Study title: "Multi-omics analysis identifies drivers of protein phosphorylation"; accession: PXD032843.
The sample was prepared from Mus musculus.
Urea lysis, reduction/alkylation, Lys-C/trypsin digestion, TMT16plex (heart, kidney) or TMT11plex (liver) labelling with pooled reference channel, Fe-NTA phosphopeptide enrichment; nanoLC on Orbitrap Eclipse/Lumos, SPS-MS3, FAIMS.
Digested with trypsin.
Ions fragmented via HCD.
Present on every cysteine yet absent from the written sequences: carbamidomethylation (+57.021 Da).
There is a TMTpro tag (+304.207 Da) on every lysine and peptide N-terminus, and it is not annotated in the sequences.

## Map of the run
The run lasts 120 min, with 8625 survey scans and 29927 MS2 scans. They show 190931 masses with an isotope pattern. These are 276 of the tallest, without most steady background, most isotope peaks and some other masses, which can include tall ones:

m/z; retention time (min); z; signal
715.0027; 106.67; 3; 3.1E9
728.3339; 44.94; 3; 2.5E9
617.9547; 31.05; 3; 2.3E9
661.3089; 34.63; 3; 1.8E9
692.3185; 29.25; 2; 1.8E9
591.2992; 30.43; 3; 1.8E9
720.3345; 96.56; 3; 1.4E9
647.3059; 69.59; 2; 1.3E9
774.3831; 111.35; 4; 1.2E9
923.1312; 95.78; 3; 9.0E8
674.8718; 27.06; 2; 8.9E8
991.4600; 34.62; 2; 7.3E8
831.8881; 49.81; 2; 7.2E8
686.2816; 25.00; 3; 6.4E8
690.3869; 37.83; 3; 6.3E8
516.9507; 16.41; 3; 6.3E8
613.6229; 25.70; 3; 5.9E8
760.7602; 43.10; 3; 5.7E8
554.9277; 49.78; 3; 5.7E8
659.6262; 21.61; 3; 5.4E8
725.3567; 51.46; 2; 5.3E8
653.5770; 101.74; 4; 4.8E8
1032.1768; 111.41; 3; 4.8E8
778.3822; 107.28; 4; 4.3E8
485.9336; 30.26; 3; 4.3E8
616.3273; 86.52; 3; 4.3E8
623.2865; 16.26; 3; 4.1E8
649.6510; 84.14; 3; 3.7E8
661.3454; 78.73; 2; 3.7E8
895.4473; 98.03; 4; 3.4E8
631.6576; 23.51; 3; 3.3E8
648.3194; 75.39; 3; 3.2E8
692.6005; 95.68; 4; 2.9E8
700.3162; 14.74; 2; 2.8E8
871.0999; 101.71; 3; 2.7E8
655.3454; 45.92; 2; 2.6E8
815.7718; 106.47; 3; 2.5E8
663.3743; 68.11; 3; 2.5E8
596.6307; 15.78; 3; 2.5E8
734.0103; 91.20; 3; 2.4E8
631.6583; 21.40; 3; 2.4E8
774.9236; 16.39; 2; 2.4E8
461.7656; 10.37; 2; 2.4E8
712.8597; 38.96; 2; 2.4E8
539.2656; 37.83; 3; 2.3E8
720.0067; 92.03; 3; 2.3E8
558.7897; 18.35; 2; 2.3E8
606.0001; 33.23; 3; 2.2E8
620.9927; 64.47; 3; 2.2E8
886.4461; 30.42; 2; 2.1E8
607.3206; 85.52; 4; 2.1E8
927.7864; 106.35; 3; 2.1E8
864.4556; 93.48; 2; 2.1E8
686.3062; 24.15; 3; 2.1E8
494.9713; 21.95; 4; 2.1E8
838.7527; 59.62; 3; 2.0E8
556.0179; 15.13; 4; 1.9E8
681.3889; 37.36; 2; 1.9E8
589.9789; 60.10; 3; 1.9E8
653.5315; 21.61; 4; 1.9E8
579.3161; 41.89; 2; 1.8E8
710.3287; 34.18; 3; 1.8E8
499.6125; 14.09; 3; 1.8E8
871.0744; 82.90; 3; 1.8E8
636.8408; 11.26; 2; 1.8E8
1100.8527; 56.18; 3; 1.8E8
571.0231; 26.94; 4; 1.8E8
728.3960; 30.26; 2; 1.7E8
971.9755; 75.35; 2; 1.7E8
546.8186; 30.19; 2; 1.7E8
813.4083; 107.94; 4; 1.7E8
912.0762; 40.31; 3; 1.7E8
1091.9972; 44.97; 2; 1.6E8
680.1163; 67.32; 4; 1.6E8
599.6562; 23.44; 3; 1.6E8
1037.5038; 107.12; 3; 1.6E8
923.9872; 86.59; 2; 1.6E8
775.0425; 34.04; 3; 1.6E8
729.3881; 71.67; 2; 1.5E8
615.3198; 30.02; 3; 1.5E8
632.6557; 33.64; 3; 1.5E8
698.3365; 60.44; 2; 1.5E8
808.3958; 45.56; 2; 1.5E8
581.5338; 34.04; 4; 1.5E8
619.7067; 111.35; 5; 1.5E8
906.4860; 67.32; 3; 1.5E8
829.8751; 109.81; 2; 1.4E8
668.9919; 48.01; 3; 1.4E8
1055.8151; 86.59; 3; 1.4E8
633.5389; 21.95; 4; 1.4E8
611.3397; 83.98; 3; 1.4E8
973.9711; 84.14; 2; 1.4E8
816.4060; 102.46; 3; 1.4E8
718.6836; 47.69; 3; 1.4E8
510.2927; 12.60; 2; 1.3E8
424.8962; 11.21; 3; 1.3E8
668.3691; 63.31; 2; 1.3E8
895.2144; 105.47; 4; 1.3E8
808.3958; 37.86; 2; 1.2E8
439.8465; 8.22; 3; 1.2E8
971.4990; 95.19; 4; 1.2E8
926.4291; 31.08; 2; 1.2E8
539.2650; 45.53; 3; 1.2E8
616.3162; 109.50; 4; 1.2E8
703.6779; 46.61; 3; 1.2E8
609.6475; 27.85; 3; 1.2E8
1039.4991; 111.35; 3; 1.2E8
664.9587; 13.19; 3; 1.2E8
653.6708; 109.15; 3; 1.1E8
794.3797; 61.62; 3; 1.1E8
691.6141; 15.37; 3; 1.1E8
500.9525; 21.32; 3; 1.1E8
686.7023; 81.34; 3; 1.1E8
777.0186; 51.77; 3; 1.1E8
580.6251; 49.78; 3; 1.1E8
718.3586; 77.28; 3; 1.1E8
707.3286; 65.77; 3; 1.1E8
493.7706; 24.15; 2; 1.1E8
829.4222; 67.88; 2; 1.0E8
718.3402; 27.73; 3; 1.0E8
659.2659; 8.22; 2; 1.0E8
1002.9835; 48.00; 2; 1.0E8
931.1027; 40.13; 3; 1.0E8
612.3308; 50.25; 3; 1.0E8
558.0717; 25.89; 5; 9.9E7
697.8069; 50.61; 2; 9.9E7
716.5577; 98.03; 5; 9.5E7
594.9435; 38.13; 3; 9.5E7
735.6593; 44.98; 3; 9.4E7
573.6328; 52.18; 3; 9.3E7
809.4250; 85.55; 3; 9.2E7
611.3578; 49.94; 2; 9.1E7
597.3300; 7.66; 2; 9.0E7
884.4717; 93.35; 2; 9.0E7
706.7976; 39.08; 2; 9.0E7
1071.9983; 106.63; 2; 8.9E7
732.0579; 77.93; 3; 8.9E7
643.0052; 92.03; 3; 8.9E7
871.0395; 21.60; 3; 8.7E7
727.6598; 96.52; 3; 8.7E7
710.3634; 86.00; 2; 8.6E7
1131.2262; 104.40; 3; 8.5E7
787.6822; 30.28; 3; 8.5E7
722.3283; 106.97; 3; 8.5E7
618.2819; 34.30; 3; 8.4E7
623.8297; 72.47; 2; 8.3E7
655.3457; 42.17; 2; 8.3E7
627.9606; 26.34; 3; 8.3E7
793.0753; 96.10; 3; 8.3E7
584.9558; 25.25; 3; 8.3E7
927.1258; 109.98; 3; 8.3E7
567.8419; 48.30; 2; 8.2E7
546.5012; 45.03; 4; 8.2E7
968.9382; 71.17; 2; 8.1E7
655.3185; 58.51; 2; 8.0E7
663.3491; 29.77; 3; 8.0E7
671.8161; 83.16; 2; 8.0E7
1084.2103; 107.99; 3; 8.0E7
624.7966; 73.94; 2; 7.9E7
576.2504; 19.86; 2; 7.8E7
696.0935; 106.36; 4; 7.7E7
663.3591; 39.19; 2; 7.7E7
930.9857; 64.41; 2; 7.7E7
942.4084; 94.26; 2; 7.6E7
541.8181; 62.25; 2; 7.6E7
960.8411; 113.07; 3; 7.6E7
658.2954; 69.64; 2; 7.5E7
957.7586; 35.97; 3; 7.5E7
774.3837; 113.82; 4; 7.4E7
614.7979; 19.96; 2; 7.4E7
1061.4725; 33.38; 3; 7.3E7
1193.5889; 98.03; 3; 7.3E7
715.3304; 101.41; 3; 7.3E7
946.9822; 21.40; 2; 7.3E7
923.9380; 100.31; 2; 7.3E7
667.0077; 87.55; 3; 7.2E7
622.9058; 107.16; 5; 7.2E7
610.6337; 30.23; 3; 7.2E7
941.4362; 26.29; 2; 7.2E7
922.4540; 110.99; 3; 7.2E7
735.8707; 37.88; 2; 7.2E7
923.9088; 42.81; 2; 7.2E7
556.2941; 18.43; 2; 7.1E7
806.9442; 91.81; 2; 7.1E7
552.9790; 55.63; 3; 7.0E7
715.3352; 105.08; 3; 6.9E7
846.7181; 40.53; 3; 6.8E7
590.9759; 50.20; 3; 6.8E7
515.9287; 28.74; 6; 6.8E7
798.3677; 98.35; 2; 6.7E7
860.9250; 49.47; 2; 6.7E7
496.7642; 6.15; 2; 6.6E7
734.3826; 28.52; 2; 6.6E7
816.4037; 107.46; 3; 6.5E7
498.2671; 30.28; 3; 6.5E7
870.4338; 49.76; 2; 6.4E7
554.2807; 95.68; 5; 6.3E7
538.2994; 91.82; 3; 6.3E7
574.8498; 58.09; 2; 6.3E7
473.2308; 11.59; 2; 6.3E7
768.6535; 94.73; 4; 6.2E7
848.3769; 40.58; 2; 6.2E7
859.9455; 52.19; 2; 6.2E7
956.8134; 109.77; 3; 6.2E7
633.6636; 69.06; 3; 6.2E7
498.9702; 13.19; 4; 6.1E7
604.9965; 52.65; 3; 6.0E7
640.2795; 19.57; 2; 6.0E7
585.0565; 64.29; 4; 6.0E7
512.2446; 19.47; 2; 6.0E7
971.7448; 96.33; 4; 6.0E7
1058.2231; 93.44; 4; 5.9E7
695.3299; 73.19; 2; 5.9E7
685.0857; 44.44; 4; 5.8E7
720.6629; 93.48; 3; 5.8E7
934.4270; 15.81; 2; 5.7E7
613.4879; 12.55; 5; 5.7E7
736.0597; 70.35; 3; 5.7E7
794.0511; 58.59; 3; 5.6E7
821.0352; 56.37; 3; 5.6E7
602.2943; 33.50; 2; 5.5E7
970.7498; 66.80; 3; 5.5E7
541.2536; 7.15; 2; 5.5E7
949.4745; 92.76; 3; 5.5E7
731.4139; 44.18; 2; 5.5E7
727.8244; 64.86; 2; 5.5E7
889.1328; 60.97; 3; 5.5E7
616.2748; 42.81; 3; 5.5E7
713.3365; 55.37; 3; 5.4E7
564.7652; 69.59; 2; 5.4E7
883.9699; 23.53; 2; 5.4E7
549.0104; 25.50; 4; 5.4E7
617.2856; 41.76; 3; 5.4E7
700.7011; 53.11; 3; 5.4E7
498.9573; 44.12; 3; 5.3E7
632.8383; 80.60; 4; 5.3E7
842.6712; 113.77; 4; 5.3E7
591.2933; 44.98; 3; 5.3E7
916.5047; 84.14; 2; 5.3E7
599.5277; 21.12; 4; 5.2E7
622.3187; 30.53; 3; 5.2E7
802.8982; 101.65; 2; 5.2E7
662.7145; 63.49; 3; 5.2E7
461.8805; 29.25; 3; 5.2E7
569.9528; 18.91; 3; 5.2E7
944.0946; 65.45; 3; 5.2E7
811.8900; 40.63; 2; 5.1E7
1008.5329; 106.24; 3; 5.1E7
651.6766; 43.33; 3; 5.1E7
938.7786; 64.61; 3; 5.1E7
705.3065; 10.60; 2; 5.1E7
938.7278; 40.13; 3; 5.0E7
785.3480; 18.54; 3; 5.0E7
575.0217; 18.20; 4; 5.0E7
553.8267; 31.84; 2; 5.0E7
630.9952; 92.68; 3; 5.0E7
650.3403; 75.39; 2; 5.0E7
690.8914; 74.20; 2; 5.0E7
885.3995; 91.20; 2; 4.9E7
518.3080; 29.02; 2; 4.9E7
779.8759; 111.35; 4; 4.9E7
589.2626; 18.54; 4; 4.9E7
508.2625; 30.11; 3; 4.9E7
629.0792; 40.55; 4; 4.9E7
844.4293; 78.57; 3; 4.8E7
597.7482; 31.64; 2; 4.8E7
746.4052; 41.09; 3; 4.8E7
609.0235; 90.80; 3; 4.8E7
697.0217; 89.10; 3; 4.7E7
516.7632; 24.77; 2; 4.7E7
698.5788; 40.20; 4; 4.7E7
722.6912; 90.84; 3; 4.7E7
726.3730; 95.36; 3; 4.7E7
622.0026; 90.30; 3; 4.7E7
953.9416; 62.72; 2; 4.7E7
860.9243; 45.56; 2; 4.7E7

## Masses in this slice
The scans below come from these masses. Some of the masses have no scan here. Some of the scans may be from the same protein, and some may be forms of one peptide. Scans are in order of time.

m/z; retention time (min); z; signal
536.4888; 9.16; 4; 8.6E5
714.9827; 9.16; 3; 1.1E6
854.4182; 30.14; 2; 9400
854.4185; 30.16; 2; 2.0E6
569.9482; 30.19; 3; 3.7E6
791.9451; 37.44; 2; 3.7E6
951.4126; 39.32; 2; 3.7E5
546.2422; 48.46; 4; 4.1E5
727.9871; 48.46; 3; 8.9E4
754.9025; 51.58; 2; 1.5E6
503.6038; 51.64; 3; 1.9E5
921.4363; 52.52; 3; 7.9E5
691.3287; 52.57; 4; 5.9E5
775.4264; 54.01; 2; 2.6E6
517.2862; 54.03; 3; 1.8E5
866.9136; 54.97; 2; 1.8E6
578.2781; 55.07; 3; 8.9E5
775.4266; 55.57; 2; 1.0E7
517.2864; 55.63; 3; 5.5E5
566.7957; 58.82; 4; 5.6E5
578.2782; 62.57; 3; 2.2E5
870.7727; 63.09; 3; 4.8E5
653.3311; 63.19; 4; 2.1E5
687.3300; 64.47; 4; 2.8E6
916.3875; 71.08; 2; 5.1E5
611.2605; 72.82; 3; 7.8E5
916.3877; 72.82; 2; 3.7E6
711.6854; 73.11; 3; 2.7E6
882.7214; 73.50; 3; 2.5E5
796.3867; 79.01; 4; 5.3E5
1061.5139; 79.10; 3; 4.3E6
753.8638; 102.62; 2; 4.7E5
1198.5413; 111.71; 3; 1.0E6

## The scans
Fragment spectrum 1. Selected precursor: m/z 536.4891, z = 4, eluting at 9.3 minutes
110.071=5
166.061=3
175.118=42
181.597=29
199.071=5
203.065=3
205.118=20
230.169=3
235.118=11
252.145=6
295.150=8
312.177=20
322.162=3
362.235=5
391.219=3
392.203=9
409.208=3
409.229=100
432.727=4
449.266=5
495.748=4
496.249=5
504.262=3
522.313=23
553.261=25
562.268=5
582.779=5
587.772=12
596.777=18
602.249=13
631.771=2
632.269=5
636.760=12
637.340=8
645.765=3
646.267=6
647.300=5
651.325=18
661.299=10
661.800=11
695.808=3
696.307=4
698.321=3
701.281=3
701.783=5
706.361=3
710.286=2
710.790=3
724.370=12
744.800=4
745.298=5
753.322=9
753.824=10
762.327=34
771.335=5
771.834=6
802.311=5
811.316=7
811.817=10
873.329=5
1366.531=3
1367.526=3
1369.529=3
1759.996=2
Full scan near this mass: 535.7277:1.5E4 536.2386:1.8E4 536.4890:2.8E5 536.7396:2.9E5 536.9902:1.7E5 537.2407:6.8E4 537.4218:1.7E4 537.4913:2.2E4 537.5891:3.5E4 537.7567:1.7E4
Explained peaks: Imm-H at 110.071; y1 at 175.118; SD internal at 203.065; y3++ at 205.118; PH internal at 235.118; y2-NH3 at 295.150; y2 at 312.177; b1 at 362.235; y3-H2O at 391.219; y3-NH3 at 392.203; y3 at 409.229; b6++ at 432.727; b2 at 449.266; b8-H3PO4++ at 495.748; b8-H3PO4++ isotope at 496.249; y4 at 522.313; b9-H3PO4++ at 553.261; b10-H3PO4++ at 596.777; b9++ at 602.249; b10-H2O++ at 636.760; y5 at 637.340; b10++ at 645.765; b4 at 651.325; b11-H3PO4++ at 661.299; b11-H3PO4++ isotope at 661.800; b11-H2O++ at 701.281; y6-H2O at 706.361; b11++ at 710.286; b11++ isotope at 710.790; y6 at 724.370; b12-H2O++ at 744.800; b12-H2O++ isotope at 745.298; b13-H3PO4++ at 762.327; b13-H2O++ at 802.311; b13++ at 811.316; b13++ isotope at 811.817
Call: GSSDGRGS(ph)DSESDLPHR (confidence 0.98)
Protein: LIM and calponin homology domains-containing protein 1 (Limch1, Q3UH68)

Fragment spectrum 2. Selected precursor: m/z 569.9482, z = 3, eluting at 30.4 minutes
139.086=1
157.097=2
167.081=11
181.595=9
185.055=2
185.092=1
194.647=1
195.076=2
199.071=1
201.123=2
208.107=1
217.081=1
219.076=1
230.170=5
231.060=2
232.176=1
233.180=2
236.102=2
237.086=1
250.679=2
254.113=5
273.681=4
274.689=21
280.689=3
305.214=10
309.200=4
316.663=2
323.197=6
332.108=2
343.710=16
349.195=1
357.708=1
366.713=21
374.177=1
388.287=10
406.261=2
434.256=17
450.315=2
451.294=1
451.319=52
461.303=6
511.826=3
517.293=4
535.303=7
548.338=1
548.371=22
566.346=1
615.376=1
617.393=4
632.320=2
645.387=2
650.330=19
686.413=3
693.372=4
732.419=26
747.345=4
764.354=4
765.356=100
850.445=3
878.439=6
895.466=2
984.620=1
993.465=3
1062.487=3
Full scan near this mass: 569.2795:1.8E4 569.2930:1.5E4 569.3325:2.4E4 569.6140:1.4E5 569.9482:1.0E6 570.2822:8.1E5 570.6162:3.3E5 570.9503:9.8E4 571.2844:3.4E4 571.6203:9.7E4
Explained peaks: TD-H2O internal at 199.071; TD internal at 217.081; DD internal at 231.060; y2++ at 274.689; whole tag at 305.214; y3-H3PO4++ at 309.200; TDD internal at 332.108; y4-H3PO4++ at 366.713; a1 at 406.261; b1 at 434.256; y1 at 451.319; b2-H2O at 517.293; b2 at 535.303; y2 at 548.371; y3-H3PO4 at 617.393; b3-H2O at 632.320; b3 at 650.330; y4-H3PO4 at 732.419; b4-H2O at 747.345; b4 at 765.356; a5 at 850.445; b5 at 878.439; b6 at 993.465; b7-H3PO4 at 1062.487
Call: ETDDIDS(ph)PK (confidence 0.99)
Protein: LIM and calponin homology domains-containing protein 1 (Limch1, Q3UH68)

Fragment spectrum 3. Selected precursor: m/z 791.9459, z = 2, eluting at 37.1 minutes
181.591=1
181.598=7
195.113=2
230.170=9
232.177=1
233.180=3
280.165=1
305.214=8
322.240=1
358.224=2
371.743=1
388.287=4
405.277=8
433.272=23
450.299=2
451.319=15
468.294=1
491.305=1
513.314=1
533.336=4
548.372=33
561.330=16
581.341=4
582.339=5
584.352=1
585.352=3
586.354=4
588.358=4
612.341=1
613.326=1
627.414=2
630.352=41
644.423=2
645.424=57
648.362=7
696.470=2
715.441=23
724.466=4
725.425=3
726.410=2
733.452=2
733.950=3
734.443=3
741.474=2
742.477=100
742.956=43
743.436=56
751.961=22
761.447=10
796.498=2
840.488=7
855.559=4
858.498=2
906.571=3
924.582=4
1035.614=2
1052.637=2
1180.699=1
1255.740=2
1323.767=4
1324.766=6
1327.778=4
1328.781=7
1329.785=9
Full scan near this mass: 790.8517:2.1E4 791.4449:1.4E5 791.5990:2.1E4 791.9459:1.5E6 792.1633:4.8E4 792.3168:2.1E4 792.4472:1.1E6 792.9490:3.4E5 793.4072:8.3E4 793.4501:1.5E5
Explained peaks: PP internal at 195.113; whole tag at 305.214; y4++ at 371.743; a1 at 405.277; b1 at 433.272; y1 at 451.319; a2 at 533.336; y2 at 548.372; b2 at 561.330; y3-H2O at 627.414; b3-H3PO4 at 630.352; y3 at 645.424; y4-H2O at 724.466; y4 at 742.477; prec-H3PO4++ at 742.956; b4-H3PO4 at 743.436; b5-H3PO4 at 840.488; y5 at 855.559; y6-H3PO4 at 924.582; y7-H3PO4 at 1052.637
Call: QQS(ph)LPPPK (confidence 0.99)
Protein: LIM and calponin homology domains-containing protein 1 (Limch1, Q3UH68)

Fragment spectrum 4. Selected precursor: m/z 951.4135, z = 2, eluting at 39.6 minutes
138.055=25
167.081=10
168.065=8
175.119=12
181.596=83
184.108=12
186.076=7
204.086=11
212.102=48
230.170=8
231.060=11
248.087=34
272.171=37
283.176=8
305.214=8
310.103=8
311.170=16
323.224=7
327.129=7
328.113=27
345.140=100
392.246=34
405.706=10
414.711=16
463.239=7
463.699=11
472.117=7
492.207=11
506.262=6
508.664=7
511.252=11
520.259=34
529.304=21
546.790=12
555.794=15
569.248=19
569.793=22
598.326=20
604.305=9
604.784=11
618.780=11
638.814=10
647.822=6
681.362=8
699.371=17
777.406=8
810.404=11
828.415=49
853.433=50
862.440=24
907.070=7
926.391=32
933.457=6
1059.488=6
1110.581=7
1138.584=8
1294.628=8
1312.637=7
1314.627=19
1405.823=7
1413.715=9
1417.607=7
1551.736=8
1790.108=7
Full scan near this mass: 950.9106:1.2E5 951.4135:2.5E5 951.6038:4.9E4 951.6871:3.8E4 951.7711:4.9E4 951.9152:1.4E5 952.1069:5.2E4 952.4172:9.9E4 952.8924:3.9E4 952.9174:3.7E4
Explained peaks: PN-CO internal at 184.108; PN internal at 212.102; y2-NH3 at 231.060; y2 at 248.087; whole tag at 305.214; PNV internal at 311.170; y3-H2O at 327.129; y3-NH3 at 328.113; y3 at 345.140; b1 at 392.246; y4 at 492.207; b7-H3PO4++ at 520.259; b2 at 529.304; b7++ at 569.248; b8-H3PO4++ at 569.793; b3-H3PO4 at 598.326; b8++ at 618.780; b4-H3PO4 at 699.371; b5-H3PO4 at 828.415; b5 at 926.391; b8-H3PO4 at 1138.584; b10-H3PO4 at 1312.637
Call: SHS(ph)TEPNVSSFPND (confidence 0.85); or SHST(ph)EPNVSSFPND (confidence 0.15)
Protein: LIM and calponin homology domains-containing protein 1 (Limch1, Q3UH68)

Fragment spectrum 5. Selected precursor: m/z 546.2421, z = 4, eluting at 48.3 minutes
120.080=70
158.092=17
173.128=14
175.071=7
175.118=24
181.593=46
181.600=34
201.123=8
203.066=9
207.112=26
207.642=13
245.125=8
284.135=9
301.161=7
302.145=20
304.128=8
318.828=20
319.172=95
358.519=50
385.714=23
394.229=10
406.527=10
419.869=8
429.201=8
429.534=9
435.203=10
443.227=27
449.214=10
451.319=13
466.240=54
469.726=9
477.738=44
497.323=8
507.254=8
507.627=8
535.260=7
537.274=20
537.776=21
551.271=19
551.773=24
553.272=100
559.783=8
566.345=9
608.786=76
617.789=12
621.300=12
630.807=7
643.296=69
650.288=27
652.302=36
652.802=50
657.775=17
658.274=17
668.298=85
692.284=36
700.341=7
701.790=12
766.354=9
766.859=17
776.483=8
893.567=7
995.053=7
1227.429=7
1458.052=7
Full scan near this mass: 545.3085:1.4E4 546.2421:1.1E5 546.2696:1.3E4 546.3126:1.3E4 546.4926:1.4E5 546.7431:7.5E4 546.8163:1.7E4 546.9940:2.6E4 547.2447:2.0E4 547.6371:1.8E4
Explained peaks: Imm-F at 120.080; y1-NH3 at 158.092; SL-CO internal at 173.128; DS-CO internal at 175.071; y1 at 175.118; SL internal at 201.123; DS internal at 203.066; y2-NH3 at 245.125; y3-H2O at 301.161; y3-NH3 at 302.145; y3 at 319.172; b4++ at 385.714; b5++ at 443.227; y4-NH3 at 449.214; y4 at 466.240; b6-H3PO4++ at 477.738; y5-H2O at 535.260; b7-H3PO4++ at 551.271; b7-H3PO4++ isotope at 551.773; y5 at 553.272; b8-H3PO4++ at 608.786; y6-H2O at 650.288; b9-H3PO4++ at 652.302; b9-H3PO4++ isotope at 652.802; b8++ at 657.775; b8++ isotope at 658.274; y6 at 668.298; b9-H2O++ at 692.284; b11-H3PO4++ at 766.354
Call: HGRDDS(ph)FDSLDSFGSR (confidence 0.99)
Protein: LIM and calponin homology domains-containing protein 1 (Limch1, Q3UH68)

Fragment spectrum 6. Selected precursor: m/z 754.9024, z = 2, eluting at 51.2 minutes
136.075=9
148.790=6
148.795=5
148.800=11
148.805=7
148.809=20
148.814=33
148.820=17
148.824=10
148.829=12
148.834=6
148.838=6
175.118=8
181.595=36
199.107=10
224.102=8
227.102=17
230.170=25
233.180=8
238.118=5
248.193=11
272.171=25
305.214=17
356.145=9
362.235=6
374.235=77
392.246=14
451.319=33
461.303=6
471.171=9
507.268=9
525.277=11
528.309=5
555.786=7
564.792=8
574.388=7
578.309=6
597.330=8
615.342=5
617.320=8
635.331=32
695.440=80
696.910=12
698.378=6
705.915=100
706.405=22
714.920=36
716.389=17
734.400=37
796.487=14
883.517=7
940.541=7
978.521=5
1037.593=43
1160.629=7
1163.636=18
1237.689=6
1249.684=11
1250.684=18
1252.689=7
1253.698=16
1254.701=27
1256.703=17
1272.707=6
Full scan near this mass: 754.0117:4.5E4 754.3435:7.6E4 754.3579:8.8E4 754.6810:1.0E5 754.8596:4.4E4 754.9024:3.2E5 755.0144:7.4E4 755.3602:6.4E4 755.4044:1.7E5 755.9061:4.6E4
Explained peaks: whole tag at 305.214; y1 at 451.319; b3-H3PO4 at 528.309; b4-H3PO4 at 615.342; y3 at 695.440; prec-H3PO4++ at 705.915; b5-H3PO4 at 716.389; y4 at 796.487; y5 at 883.517; y6 at 940.541; y7 at 1037.593
Call: S(ph)PGSTPFK (confidence 0.99)
Protein: LIM and calponin homology domains-containing protein 1 (Limch1, Q3UH68)

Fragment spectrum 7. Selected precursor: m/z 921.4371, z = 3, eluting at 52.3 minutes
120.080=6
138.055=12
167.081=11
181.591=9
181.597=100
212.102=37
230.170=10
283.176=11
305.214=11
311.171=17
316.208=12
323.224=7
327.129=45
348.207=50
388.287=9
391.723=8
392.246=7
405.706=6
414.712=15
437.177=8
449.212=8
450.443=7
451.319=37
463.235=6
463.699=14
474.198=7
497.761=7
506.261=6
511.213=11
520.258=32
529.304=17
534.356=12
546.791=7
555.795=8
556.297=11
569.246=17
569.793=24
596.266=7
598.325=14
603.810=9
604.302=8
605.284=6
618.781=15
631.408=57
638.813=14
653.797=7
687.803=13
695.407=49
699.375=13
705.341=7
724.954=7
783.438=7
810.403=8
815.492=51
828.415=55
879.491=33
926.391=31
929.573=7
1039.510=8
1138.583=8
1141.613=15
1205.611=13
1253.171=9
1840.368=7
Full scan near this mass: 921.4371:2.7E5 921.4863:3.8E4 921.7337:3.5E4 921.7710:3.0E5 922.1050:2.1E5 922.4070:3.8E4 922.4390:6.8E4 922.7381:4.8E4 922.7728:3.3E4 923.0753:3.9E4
Against scan 4, the neutral mass is about 860.48 Da heavier. Recurring here: that scan's b1, b2, b5, b7++ and b8++. Moved by the same mass: scan 4's y3 to 1205.611 (y8 here).
Explained peaks: Imm-F at 120.080; PN internal at 212.102; whole tag at 305.214; PNV internal at 311.171; y3-CH4SO++ at 316.208; PND internal at 327.129; y3++ at 348.207; y4++ at 391.723; b1 at 392.246; b5-H3PO4++ at 414.712; y1 at 451.319; b6-H3PO4++ at 463.235; b5++ at 463.699; FPND internal at 474.198; y6++ at 497.761; PNDPS internal at 511.213; b7-H3PO4++ at 520.258; b2 at 529.304; y2-CH4SO at 534.356; b7++ at 569.246; b8-H3PO4++ at 569.793; b3-H3PO4 at 598.325; b8++ at 618.781; y3-CH4SO at 631.408; y3 at 695.407; b4-H3PO4 at 699.375; y5-CH4SO at 815.492; b5-H3PO4 at 828.415; y5 at 879.491; b5 at 926.391; b7-H3PO4 at 1039.510; b8-H3PO4 at 1138.583; y8-CH4SO at 1141.613; y8 at 1205.611
Call: SHS(ph)TEPNVSSFPNDPSPM(ox)K (confidence 0.90); or SHST(ph)EPNVSSFPNDPSPM(ox)K (confidence 0.05)
Protein: LIM and calponin homology domains-containing protein 1 (Limch1, Q3UH68)

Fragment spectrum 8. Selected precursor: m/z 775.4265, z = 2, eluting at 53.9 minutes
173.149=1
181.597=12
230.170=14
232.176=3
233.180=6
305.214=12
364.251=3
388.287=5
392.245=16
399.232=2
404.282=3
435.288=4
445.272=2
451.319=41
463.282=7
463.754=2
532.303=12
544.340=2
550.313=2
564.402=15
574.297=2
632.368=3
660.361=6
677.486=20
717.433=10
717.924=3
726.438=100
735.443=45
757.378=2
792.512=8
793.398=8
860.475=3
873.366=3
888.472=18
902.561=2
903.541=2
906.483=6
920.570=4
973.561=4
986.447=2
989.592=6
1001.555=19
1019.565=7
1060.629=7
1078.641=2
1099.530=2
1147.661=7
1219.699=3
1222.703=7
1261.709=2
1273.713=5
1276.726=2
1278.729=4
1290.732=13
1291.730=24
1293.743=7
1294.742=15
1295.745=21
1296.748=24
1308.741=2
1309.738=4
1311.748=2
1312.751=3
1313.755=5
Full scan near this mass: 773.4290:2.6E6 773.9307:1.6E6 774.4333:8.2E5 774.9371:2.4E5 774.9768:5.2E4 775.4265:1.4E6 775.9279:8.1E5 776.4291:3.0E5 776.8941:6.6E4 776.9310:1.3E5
Explained peaks: whole tag at 305.214; a1 at 364.251; b1 at 392.245; a2 at 435.288; b2-H2O at 445.272; y1 at 451.319; b2 at 463.282; b3-H3PO4 at 532.303; y2 at 564.402; b4-H3PO4 at 660.361; y3 at 677.486; prec-H3PO4++ at 726.438; y4 at 792.512; b5 at 873.366; b6-H3PO4 at 888.472; y5-H2O at 902.561; y5-NH3 at 903.541; y5 at 920.570; b6 at 986.447; y6-H3PO4 at 989.592; b7-H3PO4 at 1001.555; y7-H3PO4 at 1060.629; b7 at 1099.530
Call: SAS(ph)QDLIK (confidence 0.99)
Protein: LIM and calponin homology domains-containing protein 1 (Limch1, Q3UH68)

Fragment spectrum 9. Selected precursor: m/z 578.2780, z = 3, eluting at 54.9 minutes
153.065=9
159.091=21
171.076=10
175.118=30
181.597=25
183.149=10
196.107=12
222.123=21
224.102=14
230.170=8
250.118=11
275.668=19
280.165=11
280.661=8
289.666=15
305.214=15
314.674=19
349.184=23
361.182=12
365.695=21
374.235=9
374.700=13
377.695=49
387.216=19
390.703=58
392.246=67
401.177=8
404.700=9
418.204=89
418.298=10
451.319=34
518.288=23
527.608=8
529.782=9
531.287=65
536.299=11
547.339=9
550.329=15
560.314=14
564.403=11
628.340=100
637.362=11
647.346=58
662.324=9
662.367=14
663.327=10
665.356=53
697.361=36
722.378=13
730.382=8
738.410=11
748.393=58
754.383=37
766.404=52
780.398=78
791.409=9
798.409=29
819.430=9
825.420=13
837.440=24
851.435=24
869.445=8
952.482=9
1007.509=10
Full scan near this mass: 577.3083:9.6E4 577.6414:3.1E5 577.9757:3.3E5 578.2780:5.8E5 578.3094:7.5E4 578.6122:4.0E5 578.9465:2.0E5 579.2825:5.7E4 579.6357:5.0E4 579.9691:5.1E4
Explained peaks: Imm-W at 159.091; y1 at 175.118; whole tag at 305.214; y6++ at 314.674; y7-H3PO4++ at 349.184; y3 at 361.182; b1 at 392.246; y4-NH3 at 401.177; y4 at 418.204; y5 at 531.287; a2 at 550.329; b2-H2O at 560.314; y6 at 628.340; a3 at 637.362; b3-H2O at 647.346; b3 at 665.356; y7-H3PO4 at 697.361; a4 at 738.410; b4-H2O at 748.393; b4 at 766.404; y8-H3PO4 at 798.409; b5-H2O at 819.430; b5 at 837.440; y9-H3PO4 at 869.445; b7-H3PO4 at 1007.509
Call: SWSTATS(ph)PLGGER (confidence 0.99)
Protein: LIM and calponin homology domains-containing protein 1 (Limch1, Q3UH68)

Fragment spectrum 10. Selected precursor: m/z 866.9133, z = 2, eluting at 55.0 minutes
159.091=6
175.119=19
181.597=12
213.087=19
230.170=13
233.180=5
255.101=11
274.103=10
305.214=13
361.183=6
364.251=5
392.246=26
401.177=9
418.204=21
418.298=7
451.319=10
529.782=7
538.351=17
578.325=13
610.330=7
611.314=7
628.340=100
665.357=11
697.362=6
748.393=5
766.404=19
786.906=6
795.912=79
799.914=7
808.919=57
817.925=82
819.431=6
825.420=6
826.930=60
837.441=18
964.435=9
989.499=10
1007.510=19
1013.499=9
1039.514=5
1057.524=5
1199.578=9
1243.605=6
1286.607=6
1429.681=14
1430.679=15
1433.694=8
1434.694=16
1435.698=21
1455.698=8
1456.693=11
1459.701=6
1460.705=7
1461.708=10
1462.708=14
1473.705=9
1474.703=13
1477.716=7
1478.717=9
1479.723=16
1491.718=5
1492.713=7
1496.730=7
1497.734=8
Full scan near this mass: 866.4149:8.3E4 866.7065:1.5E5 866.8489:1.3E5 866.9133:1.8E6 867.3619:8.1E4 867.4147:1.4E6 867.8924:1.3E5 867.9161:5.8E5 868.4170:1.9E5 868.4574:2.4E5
The same neutral mass as scan 9, in a different charge state and at about the same time. Shared peaks include scan 9's b1, b3, b4, b5, y1, y3, y4 and y6.
Explained peaks: Imm-W at 159.091; y1 at 175.119; whole tag at 305.214; y3 at 361.183; a1 at 364.251; b1 at 392.246; y4-NH3 at 401.177; y4 at 418.204; b2 at 578.325; y6-H2O at 610.330; y6-NH3 at 611.314; y6 at 628.340; b3 at 665.357; y7-H3PO4 at 697.362; b4-H2O at 748.393; b4 at 766.404; prec-H3PO4++ at 817.925; b5-H2O at 819.431; b5 at 837.441; b7-H3PO4 at 1007.510; y11-H3PO4 at 1057.524; y12-H3PO4 at 1243.605
Call: SWSTATS(ph)PLGGER (confidence 0.98)
Protein: LIM and calponin homology domains-containing protein 1 (Limch1, Q3UH68)

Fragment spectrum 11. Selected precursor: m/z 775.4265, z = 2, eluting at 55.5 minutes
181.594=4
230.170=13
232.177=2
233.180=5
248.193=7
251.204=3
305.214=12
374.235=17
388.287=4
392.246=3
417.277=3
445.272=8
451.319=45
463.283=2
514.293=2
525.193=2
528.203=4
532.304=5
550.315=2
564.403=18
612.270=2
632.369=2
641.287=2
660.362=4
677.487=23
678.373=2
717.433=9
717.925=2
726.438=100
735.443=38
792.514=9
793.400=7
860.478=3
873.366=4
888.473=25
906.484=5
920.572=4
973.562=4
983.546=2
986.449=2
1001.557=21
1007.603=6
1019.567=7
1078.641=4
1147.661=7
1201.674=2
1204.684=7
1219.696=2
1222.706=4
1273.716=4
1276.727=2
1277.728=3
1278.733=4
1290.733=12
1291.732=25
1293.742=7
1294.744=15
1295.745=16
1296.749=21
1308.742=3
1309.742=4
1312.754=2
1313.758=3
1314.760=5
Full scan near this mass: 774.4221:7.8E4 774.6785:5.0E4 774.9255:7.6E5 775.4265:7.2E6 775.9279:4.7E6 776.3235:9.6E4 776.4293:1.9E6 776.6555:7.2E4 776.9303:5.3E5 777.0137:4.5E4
The same precursor as scan 8, but 2 min later. A modification may sit on another residue here, which would move the fragments between the two sites. Shared peaks include that scan's b5, b6, y1, y2, y3, y4 and y5.
Explained peaks: whole tag at 305.214; b2-H3PO4 at 445.272; y1 at 451.319; b3-H3PO4 at 532.304; y2 at 564.403; b3-H2O at 612.270; b4-H3PO4 at 660.362; y3 at 677.487; prec-H3PO4++ at 726.438; y4 at 792.514; b5 at 873.366; b6-H3PO4 at 888.473; y5 at 920.572; b6 at 986.449; b7-H3PO4 at 1001.557; y6 at 1007.603; y7 at 1078.641
Call: S(ph)ASQDLIK (confidence 0.98)
Protein: LIM and calponin homology domains-containing protein 1 (Limch1, Q3UH68)

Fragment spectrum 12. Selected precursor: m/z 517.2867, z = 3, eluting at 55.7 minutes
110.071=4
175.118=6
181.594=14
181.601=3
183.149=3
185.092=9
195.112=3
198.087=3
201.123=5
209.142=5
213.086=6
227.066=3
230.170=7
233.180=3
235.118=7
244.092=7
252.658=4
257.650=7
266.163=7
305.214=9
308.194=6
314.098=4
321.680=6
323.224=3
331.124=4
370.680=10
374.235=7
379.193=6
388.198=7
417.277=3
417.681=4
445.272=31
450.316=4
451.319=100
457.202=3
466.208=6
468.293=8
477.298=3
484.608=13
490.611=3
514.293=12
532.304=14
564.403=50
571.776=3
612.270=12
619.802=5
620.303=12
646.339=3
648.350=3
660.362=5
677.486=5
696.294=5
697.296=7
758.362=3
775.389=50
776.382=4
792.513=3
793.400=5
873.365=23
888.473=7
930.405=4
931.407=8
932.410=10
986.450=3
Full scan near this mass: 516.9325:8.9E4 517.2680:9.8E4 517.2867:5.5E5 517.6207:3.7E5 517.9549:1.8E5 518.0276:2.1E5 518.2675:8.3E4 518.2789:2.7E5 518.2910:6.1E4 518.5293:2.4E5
The same neutral mass as scan 8, in a different charge state, but 2 min later. A modification may sit on another residue here, which would move the fragments between the two sites. Shared peaks include that scan's b5, b6, y1, y2, y3 and y4.
Explained peaks: QD internal at 244.092; whole tag at 305.214; SQD internal at 331.124; b2-H3PO4 at 445.272; y1 at 451.319; b3-H3PO4 at 532.304; y2 at 564.403; b3-H2O at 612.270; b4-H3PO4 at 660.362; y3 at 677.486; b5-H3PO4 at 775.389; y4 at 792.513; b5 at 873.365; b6-H3PO4 at 888.473; b6 at 986.450
Call: S(ph)ASQDLIK (confidence 0.98)
Protein: LIM and calponin homology domains-containing protein 1 (Limch1, Q3UH68)

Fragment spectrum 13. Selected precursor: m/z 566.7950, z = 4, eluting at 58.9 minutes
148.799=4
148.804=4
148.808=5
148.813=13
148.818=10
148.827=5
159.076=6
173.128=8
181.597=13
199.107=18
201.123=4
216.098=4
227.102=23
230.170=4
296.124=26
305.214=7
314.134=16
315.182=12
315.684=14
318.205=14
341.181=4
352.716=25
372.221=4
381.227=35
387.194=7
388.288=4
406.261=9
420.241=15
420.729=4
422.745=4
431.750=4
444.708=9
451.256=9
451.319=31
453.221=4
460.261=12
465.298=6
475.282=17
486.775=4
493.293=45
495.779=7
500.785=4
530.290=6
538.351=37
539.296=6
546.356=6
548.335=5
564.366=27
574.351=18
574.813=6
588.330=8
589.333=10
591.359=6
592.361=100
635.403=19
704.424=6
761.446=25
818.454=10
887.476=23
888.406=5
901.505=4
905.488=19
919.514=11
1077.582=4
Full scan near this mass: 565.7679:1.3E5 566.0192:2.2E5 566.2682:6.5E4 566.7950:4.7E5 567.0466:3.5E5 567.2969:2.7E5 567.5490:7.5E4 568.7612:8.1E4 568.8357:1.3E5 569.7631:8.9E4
Explained peaks: AS internal at 159.076; SI-CO internal at 173.128; PE-CO internal at 199.107; SI internal at 201.123; SAG internal at 216.098; PE internal at 227.102; PES-H2O internal at 296.124; whole tag at 305.214; PES internal at 314.134; y3++ at 318.205; y4-H3PO4++ at 352.716; y5-H3PO4++ at 381.227; b1 at 406.261; y6-H3PO4++ at 431.750; y1 at 451.319; y7-H3PO4++ at 460.261; a2 at 465.298; b2-H2O at 475.282; b2 at 493.293; y8-H3PO4++ at 495.779; y2 at 538.351; y9-H3PO4++ at 539.296; a3 at 564.366; b3-H2O at 574.351; y10-H3PO4++ at 574.813; b3 at 592.361; y3 at 635.403; y4-H3PO4 at 704.424; y5-H3PO4 at 761.446; b5 at 818.454; b6-H2O at 887.476; b6 at 905.488; y7-H3PO4 at 919.514; y9-H3PO4 at 1077.582
Call: TSVPESIASAGTGS(ph)PSK (confidence 0.99)
Protein: LIM and calponin homology domains-containing protein 1 (Limch1, Q3UH68)

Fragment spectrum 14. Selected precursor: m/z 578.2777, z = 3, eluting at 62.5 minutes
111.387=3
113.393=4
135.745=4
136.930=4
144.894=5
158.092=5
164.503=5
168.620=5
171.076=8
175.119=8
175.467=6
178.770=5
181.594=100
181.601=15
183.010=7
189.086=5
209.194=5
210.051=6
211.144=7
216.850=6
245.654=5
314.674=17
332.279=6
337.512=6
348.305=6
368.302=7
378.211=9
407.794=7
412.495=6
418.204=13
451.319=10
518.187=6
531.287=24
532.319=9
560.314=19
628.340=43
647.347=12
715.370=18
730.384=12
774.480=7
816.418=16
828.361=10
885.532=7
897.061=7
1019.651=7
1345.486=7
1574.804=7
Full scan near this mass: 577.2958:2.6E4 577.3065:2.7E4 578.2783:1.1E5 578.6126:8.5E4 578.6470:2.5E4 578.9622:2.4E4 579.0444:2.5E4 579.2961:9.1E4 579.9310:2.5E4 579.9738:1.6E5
The same neutral mass as scan 10, in a different charge state, but 7 min later. A modification may sit on another residue here, which would move the fragments between the two sites. Shared peaks include that scan's y1, y4 and y6.
Explained peaks: y1-NH3 at 158.092; y1 at 175.119; y6++ at 314.674; y4 at 418.204; y5 at 531.287; b2-H3PO4 at 560.314; y6 at 628.340; b3-H3PO4 at 647.347; y7 at 715.370; y8 at 816.418; b4-H2O at 828.361
Call: S(ph)WSTATSPLGGER (confidence 0.65); or SWS(ph)TATSPLGGER (confidence 0.30)
Protein: LIM and calponin homology domains-containing protein 1 (Limch1, Q3UH68)

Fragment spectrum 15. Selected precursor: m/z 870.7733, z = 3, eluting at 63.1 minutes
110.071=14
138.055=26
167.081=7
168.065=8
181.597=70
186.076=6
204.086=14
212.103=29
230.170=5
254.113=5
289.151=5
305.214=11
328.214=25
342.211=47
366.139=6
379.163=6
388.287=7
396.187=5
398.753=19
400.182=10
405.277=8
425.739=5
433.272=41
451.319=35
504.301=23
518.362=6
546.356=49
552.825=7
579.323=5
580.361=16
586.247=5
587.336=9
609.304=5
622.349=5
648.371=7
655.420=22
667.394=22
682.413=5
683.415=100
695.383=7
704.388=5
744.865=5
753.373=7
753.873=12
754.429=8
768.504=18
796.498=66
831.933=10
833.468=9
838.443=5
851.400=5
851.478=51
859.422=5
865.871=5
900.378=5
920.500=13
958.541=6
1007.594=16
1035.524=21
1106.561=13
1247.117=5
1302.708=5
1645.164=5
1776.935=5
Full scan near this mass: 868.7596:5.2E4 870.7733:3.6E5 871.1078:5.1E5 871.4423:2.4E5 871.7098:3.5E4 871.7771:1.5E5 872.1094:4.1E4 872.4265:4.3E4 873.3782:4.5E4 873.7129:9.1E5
Explained peaks: Imm-H at 110.071; PN internal at 212.103; whole tag at 305.214; b3++ at 342.211; PNPS internal at 396.187; b4++ at 398.753; PSSQ internal at 400.182; a1 at 405.277; b1 at 433.272; y1 at 451.319; b6++ at 504.301; a2 at 518.362; b2 at 546.356; b7++ at 552.825; y2 at 580.361; PSSQAD internal at 586.247; b8-H2O++ at 587.336; a3 at 655.420; y3 at 667.394; b3 at 683.415; y12-H3PO4++ at 753.373; y12-H3PO4++ isotope at 753.873; y4 at 754.429; a4 at 768.504; b4 at 796.498; y5-H2O at 833.468; y5 at 851.478; y6-H3PO4 at 920.500; b6 at 1007.594; y7-H3PO4 at 1035.524; y8-H3PO4 at 1106.561
Call: QLHLPNPSSQADS(ph)PSSEK (confidence 0.99)
Protein: LIM and calponin homology domains-containing protein 1 (Limch1, Q3UH68)

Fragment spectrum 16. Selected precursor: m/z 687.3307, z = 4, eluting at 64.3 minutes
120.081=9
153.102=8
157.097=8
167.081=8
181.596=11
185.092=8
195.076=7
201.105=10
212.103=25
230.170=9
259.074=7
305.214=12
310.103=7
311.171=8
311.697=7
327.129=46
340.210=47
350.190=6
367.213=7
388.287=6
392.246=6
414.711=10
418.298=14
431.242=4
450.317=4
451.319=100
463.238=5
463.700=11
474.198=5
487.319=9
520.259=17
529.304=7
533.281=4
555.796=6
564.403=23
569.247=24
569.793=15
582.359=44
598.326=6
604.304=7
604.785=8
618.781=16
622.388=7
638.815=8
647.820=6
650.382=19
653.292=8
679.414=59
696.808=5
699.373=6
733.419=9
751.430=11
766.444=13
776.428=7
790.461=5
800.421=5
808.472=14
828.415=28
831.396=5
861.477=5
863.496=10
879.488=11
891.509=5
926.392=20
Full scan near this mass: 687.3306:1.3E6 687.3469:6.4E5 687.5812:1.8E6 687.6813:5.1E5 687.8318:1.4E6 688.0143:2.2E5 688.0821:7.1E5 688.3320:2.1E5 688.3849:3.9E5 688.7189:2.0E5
Relative to scan 7, this peptide measures about 16.00 Da lighter. Recurring here: scan 7's b1, b2, b5, b5++, b7++, b8++ and y1. Moved by the same mass, divided by the ion's charge: scan 7's y3 to 679.414, y3++ to 340.210, y5 to 863.496.
Explained peaks: Imm-F at 120.081; PS-CO internal at 157.097; PS-H2O internal at 167.081; PS internal at 185.092; PN internal at 212.103; whole tag at 305.214; PNV internal at 311.171; PND internal at 327.129; y3++ at 340.210; b4-H3PO4++ at 350.190; b1 at 392.246; b5-H3PO4++ at 414.711; y1 at 451.319; b6-H3PO4++ at 463.238; b5++ at 463.700; FPND internal at 474.198; b7-H3PO4++ at 520.259; b2 at 529.304; b7++ at 569.247; b8-H3PO4++ at 569.793; y2 at 582.359; b3-H3PO4 at 598.326; b8++ at 618.781; b9-H2O++ at 653.292; y3 at 679.414; b10-H2O++ at 696.808; b4-H3PO4 at 699.373; y4 at 766.444; b5-H3PO4 at 828.415; y5 at 863.496; b5 at 926.392
Call: SHS(ph)TEPNVSSFPNDPSPMK (confidence 0.90); or SHST(ph)EPNVSSFPNDPSPMK (confidence 0.05)
Protein: LIM and calponin homology domains-containing protein 1 (Limch1, Q3UH68)

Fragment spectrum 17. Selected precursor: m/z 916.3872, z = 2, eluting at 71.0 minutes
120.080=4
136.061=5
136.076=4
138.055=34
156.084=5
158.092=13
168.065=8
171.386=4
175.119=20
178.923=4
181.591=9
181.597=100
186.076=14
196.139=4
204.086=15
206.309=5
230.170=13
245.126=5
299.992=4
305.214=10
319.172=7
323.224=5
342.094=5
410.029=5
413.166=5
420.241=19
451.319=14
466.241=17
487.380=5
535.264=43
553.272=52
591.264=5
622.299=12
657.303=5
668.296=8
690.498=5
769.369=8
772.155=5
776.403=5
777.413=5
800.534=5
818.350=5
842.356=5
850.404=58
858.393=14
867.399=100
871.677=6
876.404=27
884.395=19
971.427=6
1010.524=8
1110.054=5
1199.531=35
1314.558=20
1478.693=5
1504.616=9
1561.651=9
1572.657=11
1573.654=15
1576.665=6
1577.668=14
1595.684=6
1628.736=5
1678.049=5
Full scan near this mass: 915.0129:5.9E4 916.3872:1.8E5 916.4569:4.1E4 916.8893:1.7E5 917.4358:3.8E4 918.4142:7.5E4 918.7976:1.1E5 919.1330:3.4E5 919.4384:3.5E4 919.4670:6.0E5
Relative to scan 5, this peptide measures about 350.18 Da lighter. The peaks in common include scan 5's y1, y3, y4, y5 and y6.
Explained peaks: Imm-F at 120.080; y1-NH3 at 158.092; y1 at 175.119; y2-NH3 at 245.126; whole tag at 305.214; y3 at 319.172; b1 at 420.241; y4 at 466.241; b2 at 535.264; y5 at 553.272; b3 at 622.299; y6 at 668.296; b4 at 769.369; y8-H3PO4 at 850.404; prec-H3PO4++ at 867.399; b5 at 884.395; y11-H3PO4 at 1199.531; y12-H3PO4 at 1314.558
Call: DDSFDS(ph)LDSFGSR (confidence 0.99)
Protein: LIM and calponin homology domains-containing protein 1 (Limch1, Q3UH68)

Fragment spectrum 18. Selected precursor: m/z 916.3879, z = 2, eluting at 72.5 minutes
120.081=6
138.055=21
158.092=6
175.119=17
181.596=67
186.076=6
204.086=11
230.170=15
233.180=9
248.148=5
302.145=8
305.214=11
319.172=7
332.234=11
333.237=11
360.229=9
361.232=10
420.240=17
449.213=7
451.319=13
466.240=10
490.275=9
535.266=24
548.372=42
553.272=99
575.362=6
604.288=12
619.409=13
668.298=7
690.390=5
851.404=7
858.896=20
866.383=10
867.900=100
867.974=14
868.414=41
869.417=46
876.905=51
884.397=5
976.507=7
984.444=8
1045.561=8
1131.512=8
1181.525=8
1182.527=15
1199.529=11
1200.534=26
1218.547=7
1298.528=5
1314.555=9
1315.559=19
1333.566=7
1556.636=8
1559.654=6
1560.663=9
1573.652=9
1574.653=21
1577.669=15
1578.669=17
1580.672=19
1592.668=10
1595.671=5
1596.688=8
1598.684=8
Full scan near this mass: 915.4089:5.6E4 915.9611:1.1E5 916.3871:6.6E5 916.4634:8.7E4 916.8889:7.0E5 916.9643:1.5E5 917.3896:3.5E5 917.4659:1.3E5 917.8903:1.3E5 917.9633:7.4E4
The same precursor as scan 17, but 2 min later. A modification may sit on another residue here, which would move the fragments between the two sites. Shared peaks include scan 17's b1, b2, y1, y3, y4, y5 and y6.
Explained peaks: Imm-F at 120.081; y1-NH3 at 158.092; y1 at 175.119; y3-NH3 at 302.145; whole tag at 305.214; y3 at 319.172; b1 at 420.240; y4-NH3 at 449.213; y4 at 466.240; b2 at 535.266; y5 at 553.272; b3-H3PO4 at 604.288; y6 at 668.298; b5-H3PO4 at 866.383; y8 at 868.414; y8 isotope at 869.417; b8-H3PO4 at 1181.525; y11-H3PO4 at 1199.529; y12-H3PO4 at 1314.555
Call: DDS(ph)FDSLDSFGSR (confidence 0.99)
Protein: LIM and calponin homology domains-containing protein 1 (Limch1, Q3UH68)

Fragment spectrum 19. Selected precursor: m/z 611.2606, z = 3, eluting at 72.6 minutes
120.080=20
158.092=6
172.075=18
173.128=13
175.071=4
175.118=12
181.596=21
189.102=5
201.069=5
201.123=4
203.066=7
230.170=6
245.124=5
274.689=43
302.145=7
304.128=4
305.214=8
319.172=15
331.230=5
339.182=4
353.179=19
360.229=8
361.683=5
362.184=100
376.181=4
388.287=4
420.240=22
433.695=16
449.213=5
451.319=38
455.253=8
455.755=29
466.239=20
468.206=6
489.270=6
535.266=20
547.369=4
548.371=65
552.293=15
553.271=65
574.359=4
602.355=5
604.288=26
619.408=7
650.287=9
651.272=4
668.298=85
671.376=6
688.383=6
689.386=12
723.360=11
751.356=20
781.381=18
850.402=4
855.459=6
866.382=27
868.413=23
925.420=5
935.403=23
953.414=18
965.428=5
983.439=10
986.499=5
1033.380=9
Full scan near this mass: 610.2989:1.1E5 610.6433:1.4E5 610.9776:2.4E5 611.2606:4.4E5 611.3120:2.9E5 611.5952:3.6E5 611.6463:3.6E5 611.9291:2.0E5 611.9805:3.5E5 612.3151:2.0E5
The same neutral mass as scan 17, in a different charge state, but 2 min later. A modification may sit on another residue here, which would move the fragments between the two sites. Shared peaks include that scan's b1, b2, y1, y3, y4, y5 and y6.
Explained peaks: Imm-F at 120.080; y1-NH3 at 158.092; SL-CO internal at 173.128; DS-CO internal at 175.071; y1 at 175.118; SL internal at 201.123; DS internal at 203.066; y2-NH3 at 245.124; y3-NH3 at 302.145; whole tag at 305.214; y3 at 319.172; b1 at 420.240; y4-NH3 at 449.213; y4 at 466.239; b2 at 535.266; y5 at 553.271; b3-H3PO4 at 604.288; y6-H2O at 650.287; y6-NH3 at 651.272; y6 at 668.298; b4-H3PO4 at 751.356; y7 at 781.381; y8-H2O at 850.402; b5-H3PO4 at 866.382; y8 at 868.413; b6-H3PO4 at 953.414; y9-H2O at 965.428; y9 at 983.439; b6-H2O at 1033.380
Call: DDS(ph)FDSLDSFGSR (confidence 0.99)
Protein: LIM and calponin homology domains-containing protein 1 (Limch1, Q3UH68)

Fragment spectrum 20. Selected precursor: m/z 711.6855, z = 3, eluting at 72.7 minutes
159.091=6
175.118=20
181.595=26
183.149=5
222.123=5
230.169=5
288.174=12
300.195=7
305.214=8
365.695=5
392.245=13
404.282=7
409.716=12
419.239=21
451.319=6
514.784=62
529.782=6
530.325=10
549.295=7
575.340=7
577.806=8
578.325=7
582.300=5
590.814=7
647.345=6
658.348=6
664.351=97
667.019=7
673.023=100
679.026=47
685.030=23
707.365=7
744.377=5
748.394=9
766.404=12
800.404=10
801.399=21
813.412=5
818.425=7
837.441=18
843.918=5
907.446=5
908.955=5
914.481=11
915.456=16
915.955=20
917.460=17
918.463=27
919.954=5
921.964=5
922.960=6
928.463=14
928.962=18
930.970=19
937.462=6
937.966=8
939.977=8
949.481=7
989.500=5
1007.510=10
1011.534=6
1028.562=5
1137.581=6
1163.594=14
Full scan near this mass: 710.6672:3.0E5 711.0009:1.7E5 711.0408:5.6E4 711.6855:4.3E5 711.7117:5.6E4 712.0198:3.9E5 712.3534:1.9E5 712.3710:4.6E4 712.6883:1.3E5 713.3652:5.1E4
Compared with scan 9, the neutral mass is about 400.22 Da heavier. The peaks in common include scan 9's b1, b4, b5 and y1. Shifted by that mass, divided by the ion's charge: that scan's y4 to 818.425 (y7 here), y6 to 1028.562 (y9 here), y6++ to 514.784 (y9++ here).
Explained peaks: Imm-W at 159.091; y1 at 175.118; y4++ at 288.174; whole tag at 305.214; b1 at 392.245; y7++ at 409.716; y3 at 419.239; y9++ at 514.784; y10-H3PO4++ at 549.295; y4 at 575.340; b2 at 578.325; b3-H2O at 647.345; prec-H3PO4+++ at 679.026; y6-NH3 at 744.377; b4-H2O at 748.394; b4 at 766.404; y7-NH3 at 801.399; y7 at 818.425; b5 at 837.441; y8-NH3 at 914.481; b7-H3PO4 at 1007.510; y9-NH3 at 1011.534; y9 at 1028.562
Call: SWSTATS(ph)PLGGERPFR (confidence 0.98)
Protein: LIM and calponin homology domains-containing protein 1 (Limch1, Q3UH68)

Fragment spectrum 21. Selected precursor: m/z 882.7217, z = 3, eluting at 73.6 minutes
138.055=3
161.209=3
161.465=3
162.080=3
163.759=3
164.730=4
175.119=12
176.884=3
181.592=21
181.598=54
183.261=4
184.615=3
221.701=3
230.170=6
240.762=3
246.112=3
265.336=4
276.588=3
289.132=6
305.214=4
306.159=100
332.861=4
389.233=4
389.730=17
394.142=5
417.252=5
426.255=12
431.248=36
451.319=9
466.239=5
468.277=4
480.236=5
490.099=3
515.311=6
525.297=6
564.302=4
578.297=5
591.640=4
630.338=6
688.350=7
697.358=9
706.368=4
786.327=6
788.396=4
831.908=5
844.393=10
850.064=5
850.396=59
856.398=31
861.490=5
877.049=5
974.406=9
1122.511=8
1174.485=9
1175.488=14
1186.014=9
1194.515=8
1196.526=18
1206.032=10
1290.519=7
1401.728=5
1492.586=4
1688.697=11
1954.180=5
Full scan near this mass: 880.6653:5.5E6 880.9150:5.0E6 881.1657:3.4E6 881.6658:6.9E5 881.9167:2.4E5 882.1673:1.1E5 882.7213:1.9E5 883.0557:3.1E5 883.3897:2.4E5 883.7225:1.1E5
Explained peaks: y1 at 175.119; y2-NH3 at 289.132; whole tag at 305.214; y2 at 306.159; b4++ at 389.730; MFD internal at 394.142; b5-H3PO4++ at 431.248; b1 at 468.277; b5++ at 480.236; b2 at 525.297; b7++ at 578.297; b9-H3PO4++ at 630.338; y6 at 786.327; prec-H3PO4+++ at 850.064; b5-H3PO4 at 861.490; prec-NH3+++ at 877.049; y8 at 974.406; y10 at 1174.485
Call: YGPRT(ph)PVSDDAESTSMFDMR (confidence 0.99)
Protein: LIM and calponin homology domains-containing protein 1 (Limch1, Q3UH68)

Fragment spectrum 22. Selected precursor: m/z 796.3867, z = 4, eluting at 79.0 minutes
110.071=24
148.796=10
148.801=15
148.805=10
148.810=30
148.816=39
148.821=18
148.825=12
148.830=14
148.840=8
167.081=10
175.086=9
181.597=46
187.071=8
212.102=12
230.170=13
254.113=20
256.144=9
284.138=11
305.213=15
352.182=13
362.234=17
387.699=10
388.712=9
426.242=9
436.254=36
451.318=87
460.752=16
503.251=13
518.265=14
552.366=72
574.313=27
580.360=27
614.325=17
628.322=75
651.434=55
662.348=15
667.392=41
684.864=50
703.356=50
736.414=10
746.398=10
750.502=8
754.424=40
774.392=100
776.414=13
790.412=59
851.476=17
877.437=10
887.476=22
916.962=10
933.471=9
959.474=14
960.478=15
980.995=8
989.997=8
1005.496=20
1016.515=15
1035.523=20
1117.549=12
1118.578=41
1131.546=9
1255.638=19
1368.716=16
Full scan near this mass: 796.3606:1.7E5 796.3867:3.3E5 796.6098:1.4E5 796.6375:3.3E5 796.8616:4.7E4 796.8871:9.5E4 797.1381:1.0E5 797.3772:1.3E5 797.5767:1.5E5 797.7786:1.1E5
Relative to scan 15, this peptide measures about 572.22 Da heavier. Recurring here: that scan's y1, y2, y3, y4 and y5. Moved by the same mass, divided by the ion's charge: that scan's b1 to 1005.496 (b6 here), b2 to 1118.578 (b7 here), b3 to 1255.638 (b8 here), b3++ to 628.322 (b8++ here), b4 to 1368.716 (b9 here).
Explained peaks: Imm-H at 110.071; AD internal at 187.071; PN internal at 212.102; whole tag at 305.213; y5++ at 426.242; b1 at 436.254; y1 at 451.318; y6-H3PO4++ at 460.752; y7-H3PO4++ at 518.265; y2 at 580.360; b8++ at 628.322; b3 at 662.348; y3 at 667.392; b9++ at 684.864; y4-H2O at 736.414; y4 at 754.424; b11++ at 790.412; y5 at 851.476; b5 at 877.437; b14-H2O++ at 916.962; b15-H2O++ at 980.995; b15++ at 989.997; b6 at 1005.496; b16-H2O++ at 1016.515; y7-H3PO4 at 1035.523; b18-H3PO4++ at 1117.549; b7 at 1118.578; b8 at 1255.638; b9 at 1368.716
Call: MPETNQLHLPNPSSQADS(ph)PSSEK (confidence 0.95)
Protein: LIM and calponin homology domains-containing protein 1 (Limch1, Q3UH68)

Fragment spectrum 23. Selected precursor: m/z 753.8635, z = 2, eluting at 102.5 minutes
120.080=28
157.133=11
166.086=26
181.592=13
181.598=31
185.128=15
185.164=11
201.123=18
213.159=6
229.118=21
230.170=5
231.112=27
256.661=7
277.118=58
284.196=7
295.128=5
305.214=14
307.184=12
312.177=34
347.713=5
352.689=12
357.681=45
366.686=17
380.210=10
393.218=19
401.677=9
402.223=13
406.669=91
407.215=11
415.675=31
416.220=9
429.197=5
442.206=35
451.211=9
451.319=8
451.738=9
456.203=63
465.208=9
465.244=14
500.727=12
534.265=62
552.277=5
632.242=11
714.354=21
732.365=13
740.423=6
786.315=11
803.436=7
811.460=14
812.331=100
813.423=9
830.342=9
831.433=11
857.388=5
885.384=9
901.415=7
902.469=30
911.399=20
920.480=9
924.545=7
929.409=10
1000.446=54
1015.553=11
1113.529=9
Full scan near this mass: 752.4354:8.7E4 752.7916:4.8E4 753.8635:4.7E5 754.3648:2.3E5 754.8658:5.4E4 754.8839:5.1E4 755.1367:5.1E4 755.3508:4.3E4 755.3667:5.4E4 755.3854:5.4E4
Explained peaks: Imm-F at 120.080; y1 at 166.086; y2-H2O at 277.118; VAL internal at 284.196; y2 at 295.128; whole tag at 305.214; b1 at 465.244; b2-H3PO4 at 534.265; b2 at 632.242; b4-H3PO4 at 732.365; b4-H2O at 812.331; b4 at 830.342; b5-H3PO4 at 831.433; a5 at 901.415; b6-H3PO4 at 902.469; b5-H2O at 911.399; b5 at 929.409; b6 at 1000.446; b7-H3PO4 at 1015.553; b7 at 1113.529
Call: CS(ph)PTVALVEF (confidence 0.99)
Protein: LIM and calponin homology domains-containing protein 1 (Limch1, Q3UH68)

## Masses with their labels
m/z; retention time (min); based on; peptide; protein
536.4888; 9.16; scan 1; GSSDGRGS(ph)DSESDLPHR; Limch1
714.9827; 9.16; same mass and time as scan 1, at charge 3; GSSDGRGS(ph)DSESDLPHR; Limch1
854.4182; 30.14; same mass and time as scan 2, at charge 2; ETDDIDS(ph)PK; Limch1
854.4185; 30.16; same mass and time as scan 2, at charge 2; ETDDIDS(ph)PK; Limch1
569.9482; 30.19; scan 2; ETDDIDS(ph)PK; Limch1
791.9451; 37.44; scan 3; QQS(ph)LPPPK; Limch1
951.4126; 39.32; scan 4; SHS(ph)TEPNVSSFPND (site uncertain); Limch1
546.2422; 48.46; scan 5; HGRDDS(ph)FDSLDSFGSR; Limch1
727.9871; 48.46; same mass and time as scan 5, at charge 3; HGRDDS(ph)FDSLDSFGSR; Limch1
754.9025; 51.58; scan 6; S(ph)PGSTPFK; Limch1
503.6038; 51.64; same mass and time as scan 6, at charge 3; S(ph)PGSTPFK; Limch1
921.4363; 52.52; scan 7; SHS(ph)TEPNVSSFPNDPSPM(ox)K (site uncertain); Limch1
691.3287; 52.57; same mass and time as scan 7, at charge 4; SHS(ph)TEPNVSSFPNDPSPM(ox)K (site uncertain); Limch1
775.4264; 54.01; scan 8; SAS(ph)QDLIK; Limch1
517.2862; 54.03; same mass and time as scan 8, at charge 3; SAS(ph)QDLIK; Limch1
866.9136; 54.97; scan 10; SWSTATS(ph)PLGGER; Limch1
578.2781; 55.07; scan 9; SWSTATS(ph)PLGGER; Limch1
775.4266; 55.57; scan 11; S(ph)ASQDLIK; Limch1
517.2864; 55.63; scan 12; S(ph)ASQDLIK; Limch1
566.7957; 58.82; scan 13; TSVPESIASAGTGS(ph)PSK; Limch1
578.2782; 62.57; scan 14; S(ph)WSTATSPLGGER (site uncertain); Limch1
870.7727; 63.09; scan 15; QLHLPNPSSQADS(ph)PSSEK; Limch1
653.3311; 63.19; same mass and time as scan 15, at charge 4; QLHLPNPSSQADS(ph)PSSEK; Limch1
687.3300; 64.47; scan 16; SHS(ph)TEPNVSSFPNDPSPMK (site uncertain); Limch1
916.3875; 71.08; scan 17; DDSFDS(ph)LDSFGSR; Limch1
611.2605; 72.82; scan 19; DDS(ph)FDSLDSFGSR; Limch1
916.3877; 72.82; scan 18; DDS(ph)FDSLDSFGSR; Limch1
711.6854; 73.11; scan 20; SWSTATS(ph)PLGGERPFR; Limch1
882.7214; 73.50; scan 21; YGPRT(ph)PVSDDAESTSMFDMR; Limch1
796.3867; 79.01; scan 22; MPETNQLHLPNPSSQADS(ph)PSSEK; Limch1
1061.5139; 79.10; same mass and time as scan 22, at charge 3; MPETNQLHLPNPSSQADS(ph)PSSEK; Limch1
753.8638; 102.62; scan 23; CS(ph)PTVALVEF; Limch1
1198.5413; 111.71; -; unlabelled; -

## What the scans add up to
- Scans 1, 2, 3, 4, 5, 6, 7, 8, 9, 10, 11, 12, 13, 14, 15, 16, 17, 18, 19, 20, 21, 22 and 23: 16 peptides of LIM and calponin homology domains-containing protein 1 (Limch1, Q3UH68). These scans cover residues 163-171, 196-211, 224-240, 297-332, 377-384, 469-487, 491-498, 510-526, 671-680 and 734-764 of its 1057 residues.